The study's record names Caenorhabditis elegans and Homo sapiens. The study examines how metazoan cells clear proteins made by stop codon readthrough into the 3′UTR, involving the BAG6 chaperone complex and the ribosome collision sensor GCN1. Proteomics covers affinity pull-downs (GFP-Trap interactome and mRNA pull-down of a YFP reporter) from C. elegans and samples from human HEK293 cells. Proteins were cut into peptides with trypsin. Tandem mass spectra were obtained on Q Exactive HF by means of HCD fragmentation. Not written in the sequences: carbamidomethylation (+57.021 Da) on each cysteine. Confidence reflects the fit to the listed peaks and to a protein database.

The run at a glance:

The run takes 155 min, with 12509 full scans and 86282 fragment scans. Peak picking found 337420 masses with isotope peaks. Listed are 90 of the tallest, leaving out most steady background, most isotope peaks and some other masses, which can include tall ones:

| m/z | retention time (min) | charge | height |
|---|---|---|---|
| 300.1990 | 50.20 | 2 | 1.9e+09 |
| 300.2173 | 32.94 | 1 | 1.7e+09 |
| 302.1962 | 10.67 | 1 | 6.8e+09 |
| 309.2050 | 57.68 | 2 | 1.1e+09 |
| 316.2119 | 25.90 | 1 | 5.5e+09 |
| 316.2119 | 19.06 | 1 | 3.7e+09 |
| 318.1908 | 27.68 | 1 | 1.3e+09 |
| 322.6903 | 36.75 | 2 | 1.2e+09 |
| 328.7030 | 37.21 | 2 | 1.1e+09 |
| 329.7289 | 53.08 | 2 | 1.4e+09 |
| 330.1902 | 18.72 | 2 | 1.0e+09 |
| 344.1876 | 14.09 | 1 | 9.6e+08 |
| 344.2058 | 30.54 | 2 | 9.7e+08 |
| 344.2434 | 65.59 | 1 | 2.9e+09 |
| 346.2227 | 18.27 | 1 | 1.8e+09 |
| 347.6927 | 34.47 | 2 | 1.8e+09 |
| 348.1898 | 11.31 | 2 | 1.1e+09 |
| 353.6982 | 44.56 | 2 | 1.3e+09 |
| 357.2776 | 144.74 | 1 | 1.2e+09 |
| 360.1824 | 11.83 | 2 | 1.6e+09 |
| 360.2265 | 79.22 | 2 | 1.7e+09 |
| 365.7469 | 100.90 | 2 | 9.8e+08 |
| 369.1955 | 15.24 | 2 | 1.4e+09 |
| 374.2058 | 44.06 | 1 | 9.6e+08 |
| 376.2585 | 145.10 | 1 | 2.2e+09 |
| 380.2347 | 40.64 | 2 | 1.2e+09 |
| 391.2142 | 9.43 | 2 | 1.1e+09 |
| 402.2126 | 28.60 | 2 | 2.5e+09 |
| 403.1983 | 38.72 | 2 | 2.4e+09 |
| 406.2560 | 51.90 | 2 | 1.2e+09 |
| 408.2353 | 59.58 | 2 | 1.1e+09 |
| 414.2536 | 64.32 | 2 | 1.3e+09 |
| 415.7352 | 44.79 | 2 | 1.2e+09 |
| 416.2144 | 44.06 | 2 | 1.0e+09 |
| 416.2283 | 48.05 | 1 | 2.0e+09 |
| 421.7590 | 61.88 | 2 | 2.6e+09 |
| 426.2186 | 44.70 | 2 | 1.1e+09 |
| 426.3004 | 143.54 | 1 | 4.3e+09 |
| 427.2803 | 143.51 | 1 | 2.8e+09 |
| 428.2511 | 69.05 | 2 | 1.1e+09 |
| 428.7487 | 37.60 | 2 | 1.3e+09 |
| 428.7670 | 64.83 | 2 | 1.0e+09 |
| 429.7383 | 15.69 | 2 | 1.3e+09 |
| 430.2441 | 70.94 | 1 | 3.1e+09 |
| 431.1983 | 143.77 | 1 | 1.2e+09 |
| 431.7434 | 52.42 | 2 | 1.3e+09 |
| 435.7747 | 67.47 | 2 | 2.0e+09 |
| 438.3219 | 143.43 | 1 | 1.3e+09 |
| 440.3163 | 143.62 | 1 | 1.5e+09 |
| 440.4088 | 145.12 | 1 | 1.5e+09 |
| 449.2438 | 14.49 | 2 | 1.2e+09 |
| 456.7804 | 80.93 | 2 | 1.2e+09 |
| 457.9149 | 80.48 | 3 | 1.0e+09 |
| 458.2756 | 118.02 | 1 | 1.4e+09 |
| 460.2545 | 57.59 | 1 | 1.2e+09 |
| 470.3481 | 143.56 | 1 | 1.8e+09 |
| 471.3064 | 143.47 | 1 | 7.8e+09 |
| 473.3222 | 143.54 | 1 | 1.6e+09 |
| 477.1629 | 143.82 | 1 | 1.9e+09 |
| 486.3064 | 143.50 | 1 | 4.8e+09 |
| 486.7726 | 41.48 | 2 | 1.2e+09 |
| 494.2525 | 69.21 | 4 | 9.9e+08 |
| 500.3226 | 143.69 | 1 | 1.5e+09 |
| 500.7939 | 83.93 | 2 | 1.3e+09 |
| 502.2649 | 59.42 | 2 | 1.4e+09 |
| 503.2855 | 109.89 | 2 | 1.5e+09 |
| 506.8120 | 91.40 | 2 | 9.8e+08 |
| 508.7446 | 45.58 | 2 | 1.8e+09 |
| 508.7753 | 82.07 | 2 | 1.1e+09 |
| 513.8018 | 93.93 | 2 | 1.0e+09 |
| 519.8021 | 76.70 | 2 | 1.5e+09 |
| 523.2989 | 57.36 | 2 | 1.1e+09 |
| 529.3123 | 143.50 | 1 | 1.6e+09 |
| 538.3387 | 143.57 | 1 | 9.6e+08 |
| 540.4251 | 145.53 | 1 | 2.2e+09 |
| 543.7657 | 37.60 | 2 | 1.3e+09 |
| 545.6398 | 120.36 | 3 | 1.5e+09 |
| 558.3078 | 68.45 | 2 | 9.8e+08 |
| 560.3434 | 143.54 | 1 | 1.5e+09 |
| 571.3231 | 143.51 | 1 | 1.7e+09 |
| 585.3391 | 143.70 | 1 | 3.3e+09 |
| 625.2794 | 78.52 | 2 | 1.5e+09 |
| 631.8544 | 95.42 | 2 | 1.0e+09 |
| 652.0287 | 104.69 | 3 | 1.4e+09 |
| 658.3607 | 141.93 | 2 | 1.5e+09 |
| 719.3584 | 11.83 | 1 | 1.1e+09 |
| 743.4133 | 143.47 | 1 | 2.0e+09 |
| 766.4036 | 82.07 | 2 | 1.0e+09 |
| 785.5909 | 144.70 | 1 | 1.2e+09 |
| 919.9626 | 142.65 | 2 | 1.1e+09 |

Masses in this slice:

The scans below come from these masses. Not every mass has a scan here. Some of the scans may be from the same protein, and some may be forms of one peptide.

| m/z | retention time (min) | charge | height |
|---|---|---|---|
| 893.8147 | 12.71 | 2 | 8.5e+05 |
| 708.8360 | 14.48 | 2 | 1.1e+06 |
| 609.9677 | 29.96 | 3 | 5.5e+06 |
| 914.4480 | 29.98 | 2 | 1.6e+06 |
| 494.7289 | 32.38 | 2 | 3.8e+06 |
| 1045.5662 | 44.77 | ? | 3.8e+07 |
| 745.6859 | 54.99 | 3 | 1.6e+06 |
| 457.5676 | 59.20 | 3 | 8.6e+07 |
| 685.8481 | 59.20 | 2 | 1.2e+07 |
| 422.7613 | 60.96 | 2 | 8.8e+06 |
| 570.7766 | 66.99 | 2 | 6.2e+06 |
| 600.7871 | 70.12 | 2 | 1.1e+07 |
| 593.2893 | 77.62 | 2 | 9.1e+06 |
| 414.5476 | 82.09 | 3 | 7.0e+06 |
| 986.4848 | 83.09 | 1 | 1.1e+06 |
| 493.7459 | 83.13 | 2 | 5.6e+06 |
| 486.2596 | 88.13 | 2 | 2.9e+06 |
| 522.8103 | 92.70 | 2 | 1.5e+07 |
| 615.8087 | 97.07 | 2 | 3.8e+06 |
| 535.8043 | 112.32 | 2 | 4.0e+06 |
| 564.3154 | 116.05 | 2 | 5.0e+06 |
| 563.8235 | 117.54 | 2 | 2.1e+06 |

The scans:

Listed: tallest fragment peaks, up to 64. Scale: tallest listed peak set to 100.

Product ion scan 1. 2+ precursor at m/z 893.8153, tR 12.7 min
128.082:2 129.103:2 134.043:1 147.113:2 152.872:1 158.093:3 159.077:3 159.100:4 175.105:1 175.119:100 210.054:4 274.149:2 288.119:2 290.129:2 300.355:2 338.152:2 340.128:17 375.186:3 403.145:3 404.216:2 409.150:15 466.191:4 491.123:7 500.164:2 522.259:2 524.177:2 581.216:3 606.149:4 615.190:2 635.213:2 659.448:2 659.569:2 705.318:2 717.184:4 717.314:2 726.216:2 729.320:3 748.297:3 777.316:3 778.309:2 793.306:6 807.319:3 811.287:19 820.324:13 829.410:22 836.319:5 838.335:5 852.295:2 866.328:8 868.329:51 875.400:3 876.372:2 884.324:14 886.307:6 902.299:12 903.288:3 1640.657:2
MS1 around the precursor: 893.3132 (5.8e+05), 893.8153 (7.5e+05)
Fragment ions: no assignments
Possible peptides: unknown

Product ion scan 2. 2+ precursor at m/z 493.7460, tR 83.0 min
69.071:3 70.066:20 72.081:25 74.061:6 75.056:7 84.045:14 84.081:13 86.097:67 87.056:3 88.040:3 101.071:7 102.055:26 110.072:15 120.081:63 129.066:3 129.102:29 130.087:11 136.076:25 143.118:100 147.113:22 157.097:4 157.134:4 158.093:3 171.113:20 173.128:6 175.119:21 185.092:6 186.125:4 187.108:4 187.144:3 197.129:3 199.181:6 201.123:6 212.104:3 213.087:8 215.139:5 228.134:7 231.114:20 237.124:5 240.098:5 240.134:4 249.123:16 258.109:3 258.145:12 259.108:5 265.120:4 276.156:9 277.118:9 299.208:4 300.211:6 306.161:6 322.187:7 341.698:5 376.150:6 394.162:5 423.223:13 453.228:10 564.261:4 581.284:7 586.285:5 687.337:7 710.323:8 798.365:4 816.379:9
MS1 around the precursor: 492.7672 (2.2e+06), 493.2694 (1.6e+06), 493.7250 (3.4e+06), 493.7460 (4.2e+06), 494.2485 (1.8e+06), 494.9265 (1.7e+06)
Fragment ions:
- 74.061: immonium T
- 84.045: immonium E-18
- 84.081: immonium K-17
- 86.097: immonium L/I
- 102.055: immonium E
- 120.081: immonium F
- 129.102: y1-18
- 130.087: y1-17
- 136.076: immonium Y
- 143.118: a2
- 147.113: y1
- 171.113: b2
- 237.124: internal TY-28
- 249.123: internal FE-28
- 258.145: y2-18
- 259.108: internal FE-18
- 265.120: internal TY
- 276.156: y2
- 277.118: internal FE
- 376.150: internal ETY-18
- 394.162: internal ETY
- 423.223: y3
- 564.261: b5
- 586.285: y4
- 687.337: y5
- 798.365: y6-18
- 816.379: y6
Possible peptides:
1) GIETYFEK | 0.99
Protein: Phosphatidylinositol glycan, class T (pigt-1, Q19518)

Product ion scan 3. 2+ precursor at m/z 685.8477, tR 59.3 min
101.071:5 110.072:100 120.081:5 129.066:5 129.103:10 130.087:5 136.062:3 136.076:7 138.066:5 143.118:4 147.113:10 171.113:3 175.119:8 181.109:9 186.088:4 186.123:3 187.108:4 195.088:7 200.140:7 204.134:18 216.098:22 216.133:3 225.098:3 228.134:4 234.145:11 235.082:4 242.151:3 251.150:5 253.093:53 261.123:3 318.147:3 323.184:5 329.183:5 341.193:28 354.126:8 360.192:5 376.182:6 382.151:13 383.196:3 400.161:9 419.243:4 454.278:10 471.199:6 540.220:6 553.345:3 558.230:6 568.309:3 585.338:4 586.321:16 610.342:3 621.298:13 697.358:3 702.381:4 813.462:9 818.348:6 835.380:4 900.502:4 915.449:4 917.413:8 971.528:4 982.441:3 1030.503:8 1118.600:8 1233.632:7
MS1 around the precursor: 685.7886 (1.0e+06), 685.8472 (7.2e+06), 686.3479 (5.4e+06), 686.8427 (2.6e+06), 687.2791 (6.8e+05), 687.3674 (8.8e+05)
Fragment ions:
- 110.072: immonium H
- 120.081: immonium F
- 129.103: y1-18
- 130.087: y1-17
- 136.076: immonium Y
- 147.113: y1
- 186.123: y2-18
- 187.108: y2-17
- 195.088: internal HG
- 204.134: y2
- 225.098: a2
- 235.082: b2-18
- 251.150: internal LH
- 253.093: b2
- 261.123: internal PY
- 323.184: y3-18
- 341.193: y3
- 360.192: internal PYV
- 382.151: b3-18
- 400.161: b3
- 454.278: y4
- 471.199: b4
- 540.220: b5-18
- 553.345: y5
- 558.230: b5
- 813.462: y7
- 818.348: b7
- 900.502: y8
- 917.413: b8
- 971.528: y9
- 1030.503: b9
- 1118.600: y10
- 1233.632: y11
Possible peptides:
1) HDFASPYVLHGK | 0.99
Protein: MICOS complex subunit Mic10 (F54A3.5, Q9N4K0)

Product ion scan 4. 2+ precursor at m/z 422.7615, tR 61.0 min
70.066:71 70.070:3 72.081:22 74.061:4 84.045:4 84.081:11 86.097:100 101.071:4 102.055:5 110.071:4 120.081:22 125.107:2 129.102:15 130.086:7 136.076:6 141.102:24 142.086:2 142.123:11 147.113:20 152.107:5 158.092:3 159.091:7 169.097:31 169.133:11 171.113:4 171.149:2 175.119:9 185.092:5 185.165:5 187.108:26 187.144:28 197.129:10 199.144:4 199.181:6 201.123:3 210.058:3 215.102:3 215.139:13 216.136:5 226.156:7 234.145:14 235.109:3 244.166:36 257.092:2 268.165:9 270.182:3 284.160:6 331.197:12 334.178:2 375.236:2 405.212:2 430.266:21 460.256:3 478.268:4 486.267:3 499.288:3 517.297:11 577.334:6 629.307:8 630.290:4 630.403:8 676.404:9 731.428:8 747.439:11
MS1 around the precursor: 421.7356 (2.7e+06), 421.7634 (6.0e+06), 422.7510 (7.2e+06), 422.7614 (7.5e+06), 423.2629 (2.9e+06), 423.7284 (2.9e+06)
Fragment ions:
- 70.066: immonium P
- 72.081: immonium V
- 74.061: immonium T
- 84.081: immonium K-17
- 86.097: immonium L/I
- 129.102: y1-18
- 130.086: y1-17
- 147.113: y1
- 169.097: internal VS-18
- 185.092: internal SP
- 187.108: internal VS
- 187.144: a2
- 197.129: b2-18
- 201.123: internal LS
- 215.139: b2
- 216.136: y2-18
- 234.145: y2
- 284.160: internal SPV
- 430.266: y4
- 499.288: y5-18
- 517.297: y5
- 731.428: y7
Possible peptides:
1) LTLSPVSK | 0.99
Protein: Phosphatidylinositol glycan, class T (pigt-1, Q19518)

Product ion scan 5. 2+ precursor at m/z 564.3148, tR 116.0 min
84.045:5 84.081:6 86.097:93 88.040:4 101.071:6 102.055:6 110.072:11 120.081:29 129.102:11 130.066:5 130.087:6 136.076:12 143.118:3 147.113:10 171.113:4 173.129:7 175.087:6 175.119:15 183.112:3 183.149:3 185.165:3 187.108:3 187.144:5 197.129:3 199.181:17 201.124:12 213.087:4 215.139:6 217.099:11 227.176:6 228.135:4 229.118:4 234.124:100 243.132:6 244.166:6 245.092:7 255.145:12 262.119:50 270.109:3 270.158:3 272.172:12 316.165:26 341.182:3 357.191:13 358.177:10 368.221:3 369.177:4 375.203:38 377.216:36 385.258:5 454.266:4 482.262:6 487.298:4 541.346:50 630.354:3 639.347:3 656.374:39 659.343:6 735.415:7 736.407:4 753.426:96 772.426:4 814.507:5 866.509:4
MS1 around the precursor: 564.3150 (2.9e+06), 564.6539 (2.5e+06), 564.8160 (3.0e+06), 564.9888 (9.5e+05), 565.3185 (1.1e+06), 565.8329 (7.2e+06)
Fragment ions:
- 86.097: immonium L/I
- 120.081: immonium F
- 175.119: y1
- 213.087: internal PN[+0.9840]
- 234.124: a2
- 245.092: b2-17
- 255.145: y2-17
- 262.119: b2
- 270.109: internal PN[+0.9840]G
- 272.172: y2
- 357.191: b3-18
- 358.177: b3-17
- 369.177: internal PN[+0.9840]GV
- 375.203: b3
- 377.216: y7^2
- 385.258: y3
- 482.262: internal PN[+0.9840]GVL
- 541.346: y5
- 639.347: y6-17
- 656.374: y6
- 736.407: y7-17
- 753.426: y7
- 866.509: y8
Possible peptides:
1) NFLPN[+0.9840]GVLPR | 0.99
Protein: DeHydrogenases, Short chain (dhs-19, Q22392)

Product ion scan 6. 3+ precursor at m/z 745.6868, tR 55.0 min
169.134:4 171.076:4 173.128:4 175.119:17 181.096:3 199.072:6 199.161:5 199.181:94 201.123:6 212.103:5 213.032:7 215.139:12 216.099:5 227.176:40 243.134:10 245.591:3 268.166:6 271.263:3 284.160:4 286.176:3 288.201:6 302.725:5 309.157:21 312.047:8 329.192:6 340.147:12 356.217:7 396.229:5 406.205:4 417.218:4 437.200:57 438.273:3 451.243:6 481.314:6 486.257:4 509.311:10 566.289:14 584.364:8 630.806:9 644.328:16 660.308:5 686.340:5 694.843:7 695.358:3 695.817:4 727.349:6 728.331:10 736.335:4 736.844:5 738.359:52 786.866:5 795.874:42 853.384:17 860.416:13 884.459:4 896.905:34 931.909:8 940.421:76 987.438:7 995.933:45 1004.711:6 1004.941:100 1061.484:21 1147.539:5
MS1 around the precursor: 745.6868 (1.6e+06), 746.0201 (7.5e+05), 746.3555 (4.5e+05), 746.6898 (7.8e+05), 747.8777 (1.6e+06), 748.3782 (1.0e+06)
Fragment ions:
- 175.119: y1
- 199.181: a2
- 215.139: internal LE-28
- 216.099: internal SQ
- 227.176: b2
- 243.134: internal LE
- 329.192: y3
- 356.217: b3
- 451.243: y8^2
- 566.289: y10^2
- 584.364: y5
- 630.806: y11^2
- 686.340: y12-17^2
- 694.843: y12^2
- 738.359: y13^2
- 786.866: y14-18^2
- 795.874: y14^2
- 853.384: y15^2
- 884.459: y8-17
- 896.905: y16^2
- 931.909: y17-17^2
- 940.421: y17^2
- 995.933: y18-18^2
- 1004.941: y18^2
- 1061.484: y19^2
Possible peptides:
1) LLESSDDSQETESTEVRGPR | 0.99
Protein: ATP-dependent RNA helicase (CELE_F55F8.2, P91340)

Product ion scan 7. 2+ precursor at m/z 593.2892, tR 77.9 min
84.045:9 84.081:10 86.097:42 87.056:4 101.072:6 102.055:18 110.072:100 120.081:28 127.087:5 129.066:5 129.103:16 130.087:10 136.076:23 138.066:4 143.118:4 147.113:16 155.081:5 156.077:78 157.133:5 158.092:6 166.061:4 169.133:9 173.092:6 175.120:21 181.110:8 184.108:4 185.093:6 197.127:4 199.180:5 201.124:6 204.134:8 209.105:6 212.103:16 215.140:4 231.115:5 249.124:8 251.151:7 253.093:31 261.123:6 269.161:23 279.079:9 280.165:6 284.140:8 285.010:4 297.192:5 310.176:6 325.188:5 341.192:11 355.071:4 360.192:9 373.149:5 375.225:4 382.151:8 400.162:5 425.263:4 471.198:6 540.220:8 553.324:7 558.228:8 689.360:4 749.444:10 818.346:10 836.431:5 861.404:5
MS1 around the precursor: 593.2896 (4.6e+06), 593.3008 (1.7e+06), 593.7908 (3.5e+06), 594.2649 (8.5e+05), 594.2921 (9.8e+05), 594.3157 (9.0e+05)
Relative to scan 3, the neutral mass is about 185.12 Da lighter. Recurring here: scan 3's b2, b3, b4, b5 and b7. Moved by the same mass: that scan's y3 to 156.077 (y1 here), y4 to 269.161 (y2 here).
Fragment ions:
- 86.097: immonium L/I
- 110.072: immonium H
- 120.081: immonium F
- 136.076: immonium Y
- 138.066: y1-18
- 156.077: y1
- 185.093: internal SP
- 251.151: y2-18
- 253.093: b2
- 261.123: internal PY
- 269.161: y2
- 360.192: internal PYV
- 382.151: b3-18
- 400.162: b3
- 471.198: b4
- 540.220: b5-18
- 558.228: b5
- 818.346: b7
Possible peptides:
1) HDFASPYVLH | 0.99
Protein: MICOS complex subunit Mic10 (F54A3.5, Q9N4K0)

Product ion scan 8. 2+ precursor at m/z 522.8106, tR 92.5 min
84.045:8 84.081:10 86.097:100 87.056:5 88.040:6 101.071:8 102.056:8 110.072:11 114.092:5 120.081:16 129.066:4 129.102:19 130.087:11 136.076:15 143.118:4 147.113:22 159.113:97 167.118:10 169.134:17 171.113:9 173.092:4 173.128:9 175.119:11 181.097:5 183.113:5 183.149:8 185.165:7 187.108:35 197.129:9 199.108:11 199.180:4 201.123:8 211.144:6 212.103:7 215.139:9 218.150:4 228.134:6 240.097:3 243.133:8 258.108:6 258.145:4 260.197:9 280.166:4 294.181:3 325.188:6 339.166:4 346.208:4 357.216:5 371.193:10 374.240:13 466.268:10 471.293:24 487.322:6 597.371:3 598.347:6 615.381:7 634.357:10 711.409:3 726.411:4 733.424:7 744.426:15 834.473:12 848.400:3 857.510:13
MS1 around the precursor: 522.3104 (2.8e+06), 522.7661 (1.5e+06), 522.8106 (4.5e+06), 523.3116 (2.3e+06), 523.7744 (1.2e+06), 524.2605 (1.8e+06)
Fragment ions:
- 84.081: immonium K-17
- 86.097: immonium L/I
- 87.056: immonium N
- 129.102: y1-18
- 130.087: y1-17
- 136.076: immonium Y
- 147.113: y1
- 183.149: a2
- 211.144: b2
- 260.197: y2
- 294.181: b3-18
- 325.188: internal PNL
- 357.216: y3-17
- 374.240: y3
- 466.268: y8^2
- 471.293: y4
- 634.357: y5
- 733.424: y6
- 834.473: y7
Possible peptides:
1) LPTVYPNLK | 0.99
Protein: Systemic RNA interference defective protein 1 (sid-1, Q9GZC8)
Another precursor seems to contribute: SVIEQLNLK/2 at m/z 522.31, with b2 187.108, y4 487.322, y5 615.381, y6 744.426, y7 857.510

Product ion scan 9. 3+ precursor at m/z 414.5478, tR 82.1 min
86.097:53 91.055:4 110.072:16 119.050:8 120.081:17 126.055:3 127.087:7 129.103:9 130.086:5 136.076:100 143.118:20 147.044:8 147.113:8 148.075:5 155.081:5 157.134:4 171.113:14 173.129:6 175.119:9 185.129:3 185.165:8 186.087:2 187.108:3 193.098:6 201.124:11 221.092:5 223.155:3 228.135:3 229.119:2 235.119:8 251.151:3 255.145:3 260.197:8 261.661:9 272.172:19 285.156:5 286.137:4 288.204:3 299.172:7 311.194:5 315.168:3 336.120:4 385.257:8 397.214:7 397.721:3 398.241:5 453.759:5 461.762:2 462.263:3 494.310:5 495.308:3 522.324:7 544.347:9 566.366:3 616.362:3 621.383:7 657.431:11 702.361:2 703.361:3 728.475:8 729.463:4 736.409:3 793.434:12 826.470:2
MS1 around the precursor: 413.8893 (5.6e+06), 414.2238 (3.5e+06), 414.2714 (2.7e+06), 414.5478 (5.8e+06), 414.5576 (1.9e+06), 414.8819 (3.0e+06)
Fragment ions:
- 86.097: immonium L/I
- 110.072: immonium H
- 136.076: immonium Y
- 143.118: internal IG-28
- 171.113: internal IG
- 175.119: y1
- 193.098: a2
- 201.124: internal DI-28
- 221.092: b2
- 223.155: internal HI-28
- 229.119: internal DI
- 251.151: internal HI
- 255.145: y2-17
- 261.661: y4^2
- 272.172: y2
- 286.137: internal GDI
- 311.194: y5^2
- 336.120: b3
- 385.257: y3
- 397.214: y7^2
- 453.759: y8^2
- 621.383: y5
- 736.409: y6
- 793.434: y7
Possible peptides:
1) YGDIGDVHIPR | 0.99
Protein: Probable splicing factor, arginine/serine-rich 4 (rsp-4, Q09511)

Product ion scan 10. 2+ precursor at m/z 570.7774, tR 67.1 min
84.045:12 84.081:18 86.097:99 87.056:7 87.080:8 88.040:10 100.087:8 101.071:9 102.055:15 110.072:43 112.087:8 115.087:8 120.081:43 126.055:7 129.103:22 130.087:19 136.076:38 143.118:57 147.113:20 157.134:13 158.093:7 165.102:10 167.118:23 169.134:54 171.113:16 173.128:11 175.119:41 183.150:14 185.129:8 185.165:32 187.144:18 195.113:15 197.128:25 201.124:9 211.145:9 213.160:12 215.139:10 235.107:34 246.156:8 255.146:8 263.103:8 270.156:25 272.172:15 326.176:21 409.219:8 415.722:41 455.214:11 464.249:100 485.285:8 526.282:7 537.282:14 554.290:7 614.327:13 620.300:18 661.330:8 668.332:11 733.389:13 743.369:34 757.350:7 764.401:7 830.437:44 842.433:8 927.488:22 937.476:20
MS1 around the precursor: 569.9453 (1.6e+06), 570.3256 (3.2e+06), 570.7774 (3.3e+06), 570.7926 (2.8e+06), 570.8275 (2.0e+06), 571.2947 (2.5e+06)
Fragment ions:
- 84.045: immonium Q-17
- 86.097: immonium L/I
- 87.056: immonium N
- 88.040: a1
- 101.071: immonium Q
- 112.087: immonium R-17
- 120.081: immonium F
- 136.076: immonium Y
- 158.093: y1-17
- 175.119: y1
- 235.107: a2
- 246.156: y2
- 263.103: b2
- 409.219: y3
- 537.282: y4
- 764.401: y6
Possible peptides:
1) DFNNIQYAR | 0.99
Protein: Acetylcholine receptor-like protein cup-4 (cup-4, P34271)

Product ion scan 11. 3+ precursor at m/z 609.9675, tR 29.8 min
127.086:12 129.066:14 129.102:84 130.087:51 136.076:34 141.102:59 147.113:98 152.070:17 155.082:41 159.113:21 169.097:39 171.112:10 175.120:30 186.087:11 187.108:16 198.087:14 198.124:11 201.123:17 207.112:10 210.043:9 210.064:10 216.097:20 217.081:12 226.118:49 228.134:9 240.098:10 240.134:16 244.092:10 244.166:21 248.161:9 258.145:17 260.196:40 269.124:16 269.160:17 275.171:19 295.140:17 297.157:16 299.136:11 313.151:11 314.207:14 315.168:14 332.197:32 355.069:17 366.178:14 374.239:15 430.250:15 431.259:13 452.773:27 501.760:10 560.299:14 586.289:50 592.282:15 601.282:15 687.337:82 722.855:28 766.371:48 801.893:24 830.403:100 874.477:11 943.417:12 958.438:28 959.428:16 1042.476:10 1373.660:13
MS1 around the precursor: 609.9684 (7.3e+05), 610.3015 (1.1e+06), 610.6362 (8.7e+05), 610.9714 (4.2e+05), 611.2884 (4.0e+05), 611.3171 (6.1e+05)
Fragment ions:
- 127.086: internal PG-28
- 129.066: internal GA
- 129.102: y1-18
- 130.087: y1-17
- 141.102: a2
- 147.113: y1
- 155.082: internal PG
- 169.097: b2
- 186.087: internal GQ
- 198.087: internal GAS-18
- 198.124: a3
- 216.097: internal GAS
- 217.081: internal SE
- 226.118: b3
- 240.134: internal APA
- 258.145: y2-17
- 269.160: a4
- 275.171: y2
- 297.157: b4
- 313.151: internal PGAS
- 315.168: y3-17
- 332.197: y3
- 366.178: b5-18
- 431.259: y4
- 560.299: y5
- 586.289: y18^3
- 687.337: y13^2
- 722.855: y14^2
- 766.371: y15^2
- 801.893: y16^2
- 830.403: y17^2
- 1373.660: y13
Possible peptides:
1) APGASAPAASRSEDEVGQK | 0.99
Protein: MICOS complex subunit Mic10 (F54A3.5, Q9N4K0)

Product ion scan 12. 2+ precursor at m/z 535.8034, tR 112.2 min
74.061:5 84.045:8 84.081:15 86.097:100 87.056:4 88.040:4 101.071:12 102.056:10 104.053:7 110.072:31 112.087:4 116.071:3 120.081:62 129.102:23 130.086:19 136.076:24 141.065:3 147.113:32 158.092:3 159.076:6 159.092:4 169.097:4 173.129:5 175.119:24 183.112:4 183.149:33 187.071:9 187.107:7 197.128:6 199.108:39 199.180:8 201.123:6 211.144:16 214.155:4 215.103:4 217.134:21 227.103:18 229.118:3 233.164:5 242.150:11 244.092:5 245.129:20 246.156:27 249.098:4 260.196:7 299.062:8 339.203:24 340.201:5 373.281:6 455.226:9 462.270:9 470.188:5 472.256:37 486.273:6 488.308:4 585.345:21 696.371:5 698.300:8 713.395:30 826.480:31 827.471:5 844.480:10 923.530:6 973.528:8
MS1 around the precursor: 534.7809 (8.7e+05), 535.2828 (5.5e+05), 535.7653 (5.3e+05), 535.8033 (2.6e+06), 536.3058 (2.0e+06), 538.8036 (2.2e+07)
Fragment ions:
- 84.045: immonium E-18
- 86.097: immonium L/I
- 101.071: immonium Q
- 102.056: immonium E
- 112.087: immonium R-17
- 120.081: immonium F
- 158.092: y1-17
- 175.119: y1
- 183.149: internal PL-28
- 199.108: internal PE-28
- 211.144: internal PL
- 214.155: internal LQ-28
- 217.134: a2
- 227.103: internal PE
- 242.150: internal LQ
- 245.129: b2
- 246.156: y2
- 339.203: internal PLQ
- 340.201: b3-18
- 455.226: y4-17
- 462.270: y8^2
- 472.256: y4
- 486.273: b4
- 696.371: y6-17
- 713.395: y6
- 826.480: y7
- 923.530: y8
Possible peptides:
1) FPLQIPEAR | 0.99
Protein: Sodium-dependent acetylcholine transporter (snf-6, O76689)

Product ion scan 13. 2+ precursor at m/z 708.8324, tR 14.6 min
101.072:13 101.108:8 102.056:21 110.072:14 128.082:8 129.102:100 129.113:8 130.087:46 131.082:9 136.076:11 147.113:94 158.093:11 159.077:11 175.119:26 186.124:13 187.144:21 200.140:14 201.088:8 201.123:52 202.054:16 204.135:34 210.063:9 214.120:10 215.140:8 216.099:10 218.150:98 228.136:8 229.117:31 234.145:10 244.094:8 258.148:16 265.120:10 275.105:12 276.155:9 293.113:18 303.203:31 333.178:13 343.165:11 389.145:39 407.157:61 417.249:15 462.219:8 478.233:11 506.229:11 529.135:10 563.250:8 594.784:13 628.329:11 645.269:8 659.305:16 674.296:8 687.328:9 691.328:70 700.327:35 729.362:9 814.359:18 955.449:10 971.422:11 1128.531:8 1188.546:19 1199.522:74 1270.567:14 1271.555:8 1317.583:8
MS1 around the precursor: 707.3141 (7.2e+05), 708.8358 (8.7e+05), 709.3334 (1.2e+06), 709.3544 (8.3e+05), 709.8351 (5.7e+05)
Fragment ions:
- 101.108: immonium K
- 102.056: immonium E
- 129.102: y1-18
- 129.113: immonium R
- 130.087: y1-17
- 147.113: y1
- 200.140: y2-18
- 201.123: a2
- 216.099: internal NT
- 218.150: y2
- 229.117: b2
- 244.094: internal EN
- 333.178: y3
- 343.165: b3
- 462.219: y4
- 478.233: b8^2
- 594.784: y10^2
- 659.305: y11^2
- 700.327: precursor-17^2
- 729.362: b6
- 955.449: b8
- 1188.546: y10
- 1199.522: b10
- 1270.567: b11
- 1317.583: y11
Possible peptides:
1) VENTERPEEDAK | 0.99
Protein: ATP-dependent RNA helicase (CELE_F55F8.2, P91340)

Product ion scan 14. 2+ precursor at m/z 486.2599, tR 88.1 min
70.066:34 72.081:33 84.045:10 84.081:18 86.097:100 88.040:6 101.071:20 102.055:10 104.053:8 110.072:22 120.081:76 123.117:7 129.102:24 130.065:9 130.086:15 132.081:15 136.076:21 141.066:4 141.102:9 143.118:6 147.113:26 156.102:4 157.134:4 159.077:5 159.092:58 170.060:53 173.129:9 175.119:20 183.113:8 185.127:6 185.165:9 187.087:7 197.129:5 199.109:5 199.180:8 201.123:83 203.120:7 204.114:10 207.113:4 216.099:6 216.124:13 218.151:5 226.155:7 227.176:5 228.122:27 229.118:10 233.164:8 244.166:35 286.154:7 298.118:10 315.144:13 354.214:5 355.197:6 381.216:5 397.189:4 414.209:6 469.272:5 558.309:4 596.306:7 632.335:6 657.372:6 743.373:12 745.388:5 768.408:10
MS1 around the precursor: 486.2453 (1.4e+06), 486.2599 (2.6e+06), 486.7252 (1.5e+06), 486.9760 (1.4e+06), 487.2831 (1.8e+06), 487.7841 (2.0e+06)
Fragment ions:
- 70.066: immonium P
- 72.081: immonium V
- 84.045: immonium Q-17
- 84.081: immonium K-17
- 101.071: immonium Q
- 129.102: y1-18
- 130.086: y1-17
- 147.113: y1
- 159.092: immonium W
- 226.155: y2-18
- 244.166: y2
- 298.118: b2-17
- 315.144: b2
- 354.214: y3-18
- 355.197: y3-17
- 397.189: b3-17
- 414.209: b3
- 558.309: y4
- 657.372: y5
- 768.408: y6-17
Possible peptides:
1) WQVWQPK | 0.99
Protein: Acetylcholine receptor-like protein cup-4 (cup-4, P34271)

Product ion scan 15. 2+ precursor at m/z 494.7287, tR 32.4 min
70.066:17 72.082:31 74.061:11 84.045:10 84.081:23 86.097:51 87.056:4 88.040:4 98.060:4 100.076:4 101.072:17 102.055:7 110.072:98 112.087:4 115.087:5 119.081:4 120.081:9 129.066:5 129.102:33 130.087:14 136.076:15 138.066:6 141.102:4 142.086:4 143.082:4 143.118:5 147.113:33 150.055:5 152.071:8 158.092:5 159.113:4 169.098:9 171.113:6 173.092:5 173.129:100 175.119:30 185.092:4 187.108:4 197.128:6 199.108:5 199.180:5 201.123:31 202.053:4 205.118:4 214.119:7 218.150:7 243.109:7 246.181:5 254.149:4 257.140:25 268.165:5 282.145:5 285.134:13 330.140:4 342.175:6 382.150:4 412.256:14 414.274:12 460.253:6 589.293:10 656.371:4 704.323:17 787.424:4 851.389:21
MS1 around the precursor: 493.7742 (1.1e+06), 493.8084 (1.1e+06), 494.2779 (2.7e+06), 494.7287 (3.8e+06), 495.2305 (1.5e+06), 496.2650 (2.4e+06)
Fragment ions:
- 84.045: immonium E-18
- 86.097: immonium L/I
- 88.040: immonium D
- 102.055: immonium E
- 110.072: immonium H
- 112.087: immonium R-17
- 120.081: immonium F
- 158.092: y1-17
- 175.119: y1
- 257.140: a2
- 285.134: b2
- 330.140: y3-17
- 382.150: b3-18
- 460.253: y4
- 589.293: y5
- 704.323: y6
- 851.389: y7
Possible peptides:
1) HFDELGDR | 0.99
Protein: Trehalase (tre-1, G5EC40)

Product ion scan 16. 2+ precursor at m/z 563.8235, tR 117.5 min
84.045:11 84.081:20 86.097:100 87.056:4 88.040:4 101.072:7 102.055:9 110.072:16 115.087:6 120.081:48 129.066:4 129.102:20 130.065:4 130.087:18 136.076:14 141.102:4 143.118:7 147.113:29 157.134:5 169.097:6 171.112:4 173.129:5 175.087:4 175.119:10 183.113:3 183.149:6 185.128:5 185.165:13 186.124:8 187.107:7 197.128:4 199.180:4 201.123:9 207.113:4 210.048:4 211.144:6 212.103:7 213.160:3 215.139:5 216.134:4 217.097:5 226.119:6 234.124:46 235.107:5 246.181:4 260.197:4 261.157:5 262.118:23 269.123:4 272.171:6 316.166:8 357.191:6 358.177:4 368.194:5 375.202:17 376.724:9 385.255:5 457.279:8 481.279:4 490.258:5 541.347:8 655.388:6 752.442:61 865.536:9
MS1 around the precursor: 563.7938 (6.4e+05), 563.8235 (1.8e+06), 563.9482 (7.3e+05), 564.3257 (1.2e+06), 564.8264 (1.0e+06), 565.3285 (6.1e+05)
Against scan 5, this peptide measures about 0.98 Da lighter. Shared peaks include scan 5's b2, b3, y1, y2, y3 and y5. Moved by the same mass, divided by the ion's charge: scan 5's y6 to 655.388, y7 to 752.442, y7^2 to 376.724.
Fragment ions:
- 86.097: immonium L/I
- 87.056: a1
- 120.081: immonium F
- 175.119: y1
- 183.149: internal LP-28
- 185.165: internal VL-28
- 211.144: internal LP
- 212.103: internal PN
- 213.160: internal VL
- 234.124: a2
- 262.118: b2
- 269.123: internal PNG
- 272.171: y2
- 357.191: b3-18
- 358.177: b3-17
- 368.194: internal PNGV
- 375.202: b3
- 376.724: y7^2
- 385.255: y3
- 481.279: internal PNGVL
- 541.347: y5
- 655.388: y6
- 752.442: y7
Possible peptides:
1) NFLPNGVLPR | 0.99
Protein: DeHydrogenases, Short chain (dhs-19, Q22392)

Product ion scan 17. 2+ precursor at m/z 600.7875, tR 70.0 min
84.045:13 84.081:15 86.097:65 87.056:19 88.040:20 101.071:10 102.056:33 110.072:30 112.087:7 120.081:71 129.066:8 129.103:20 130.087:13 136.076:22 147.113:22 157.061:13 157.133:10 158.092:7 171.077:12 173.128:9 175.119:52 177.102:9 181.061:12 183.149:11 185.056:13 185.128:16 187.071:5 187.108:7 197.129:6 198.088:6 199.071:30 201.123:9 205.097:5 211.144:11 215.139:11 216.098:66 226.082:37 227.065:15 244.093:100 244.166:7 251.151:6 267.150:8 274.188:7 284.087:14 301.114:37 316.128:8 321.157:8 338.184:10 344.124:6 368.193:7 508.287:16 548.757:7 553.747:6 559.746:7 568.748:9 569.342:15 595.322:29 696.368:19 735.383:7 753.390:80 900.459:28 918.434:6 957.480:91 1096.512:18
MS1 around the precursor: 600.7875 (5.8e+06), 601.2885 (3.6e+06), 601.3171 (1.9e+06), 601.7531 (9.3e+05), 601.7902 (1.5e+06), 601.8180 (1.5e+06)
Fragment ions:
- 84.045: immonium E-18
- 86.097: immonium L/I
- 87.056: a1
- 102.056: immonium E
- 112.087: immonium R-17
- 120.081: immonium F
- 136.076: immonium Y
- 158.092: y1-17
- 175.119: y1
- 177.102: internal GF-28
- 187.071: internal EG
- 205.097: internal GF
- 216.098: a2
- 226.082: b2-18
- 227.065: b2-17
- 244.093: b2
- 284.087: b3-17
- 301.114: b3
- 321.157: y2-17
- 338.184: y2
- 368.193: y7-18^2
- 508.287: y4
- 595.322: y5
- 696.368: y6
- 735.383: y7-18
- 753.390: y7
- 900.459: y8
- 957.480: y9
Possible peptides:
1) NEGFGTSGLYR | 0.99
Protein: Mitochondrial 2-oxodicarboxylate carrier (slc-25a21, O62347)

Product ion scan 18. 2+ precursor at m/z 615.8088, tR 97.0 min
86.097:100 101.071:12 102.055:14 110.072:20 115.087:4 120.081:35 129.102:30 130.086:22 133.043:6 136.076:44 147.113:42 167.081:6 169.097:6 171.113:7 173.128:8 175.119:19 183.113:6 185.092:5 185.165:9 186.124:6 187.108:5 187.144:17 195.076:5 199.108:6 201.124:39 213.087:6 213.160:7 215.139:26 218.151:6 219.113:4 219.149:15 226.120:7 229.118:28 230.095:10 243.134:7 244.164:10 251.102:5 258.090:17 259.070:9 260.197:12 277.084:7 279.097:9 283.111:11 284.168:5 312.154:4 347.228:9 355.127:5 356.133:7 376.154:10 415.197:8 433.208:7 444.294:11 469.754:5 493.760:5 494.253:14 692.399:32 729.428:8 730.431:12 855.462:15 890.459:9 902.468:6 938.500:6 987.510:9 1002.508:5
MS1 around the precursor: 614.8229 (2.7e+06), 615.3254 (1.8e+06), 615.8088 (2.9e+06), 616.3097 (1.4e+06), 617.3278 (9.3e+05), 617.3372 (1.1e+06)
Fragment ions:
- 86.097: immonium L/I
- 102.055: immonium E
- 120.081: immonium F
- 129.102: y1-18
- 130.086: y1-17
- 136.076: immonium Y
- 147.113: y1
- 171.113: internal PT-28
- 199.108: internal PT
- 201.124: a2
- 229.118: b2
- 260.197: y2
- 277.084: internal EM[+15.9949]
- 312.154: b3-64
- 347.228: y3
- 376.154: b3
- 433.208: internal PTFS
- 692.399: y6
- 855.462: y7
- 938.500: y8-64
Possible peptides:
1) VEM[+15.9949]YPTFSIK | 0.99
Protein: Acetylcholine receptor-like protein cup-4 (cup-4, P34271)

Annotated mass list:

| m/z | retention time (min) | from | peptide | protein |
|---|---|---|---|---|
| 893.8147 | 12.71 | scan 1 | no label | - |
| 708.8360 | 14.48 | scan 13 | VENTERPEEDAK | ATP-dependent RNA helicase (P91340) |
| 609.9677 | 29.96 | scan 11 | APGASAPAASRSEDEVGQK | F54A3.5 |
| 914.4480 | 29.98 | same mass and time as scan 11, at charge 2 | APGASAPAASRSEDEVGQK | F54A3.5 |
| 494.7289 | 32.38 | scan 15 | HFDELGDR | tre-1 |
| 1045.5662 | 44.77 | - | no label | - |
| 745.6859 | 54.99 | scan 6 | LLESSDDSQETESTEVRGPR | ATP-dependent RNA helicase (P91340) |
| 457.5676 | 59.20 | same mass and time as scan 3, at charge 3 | HDFASPYVLHGK | F54A3.5 |
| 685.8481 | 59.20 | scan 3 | HDFASPYVLHGK | F54A3.5 |
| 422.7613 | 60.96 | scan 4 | LTLSPVSK | pigt-1 |
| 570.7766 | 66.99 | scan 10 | DFNNIQYAR | cup-4 |
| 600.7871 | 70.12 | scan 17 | NEGFGTSGLYR | slc-25a21 |
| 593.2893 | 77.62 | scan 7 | HDFASPYVLH | F54A3.5 |
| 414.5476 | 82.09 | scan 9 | YGDIGDVHIPR | rsp-4 |
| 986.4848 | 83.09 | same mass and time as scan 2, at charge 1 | GIETYFEK | pigt-1 |
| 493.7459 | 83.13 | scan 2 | GIETYFEK | pigt-1 |
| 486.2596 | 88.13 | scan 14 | WQVWQPK | cup-4 |
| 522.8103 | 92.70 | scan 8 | LPTVYPNLK | sid-1 |
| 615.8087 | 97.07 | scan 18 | VEM[+15.9949]YPTFSIK | cup-4 |
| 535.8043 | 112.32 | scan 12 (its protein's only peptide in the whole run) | FPLQIPEAR | snf-6 (rests on one peptide) |
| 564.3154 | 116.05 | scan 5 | NFLPN[+0.9840]GVLPR | dhs-19 |
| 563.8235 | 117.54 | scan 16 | NFLPNGVLPR | dhs-19 |

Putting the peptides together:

- Scans 2 and 4: 2 peptides of Phosphatidylinositol glycan, class T (pigt-1, Q19518). These scans cover residues 27-34 and 519-526 of its 531 residues.
- Scans 3, 7 and 11: 3 peptides of MICOS complex subunit Mic10 (F54A3.5, Q9N4K0). These scans cover residues 2-20 and 71-82 of its 105 residues.
- Scans 6 and 13: 2 peptides of ATP-dependent RNA helicase (CELE_F55F8.2, P91340). These scans cover residues 58-69 and 218-237 of its 746 residues.
- Scans 10, 14 and 18: 3 peptides of Acetylcholine receptor-like protein cup-4 (cup-4, P34271). These scans cover residues 114-122, 126-132 and 166-175 of its 433 residues.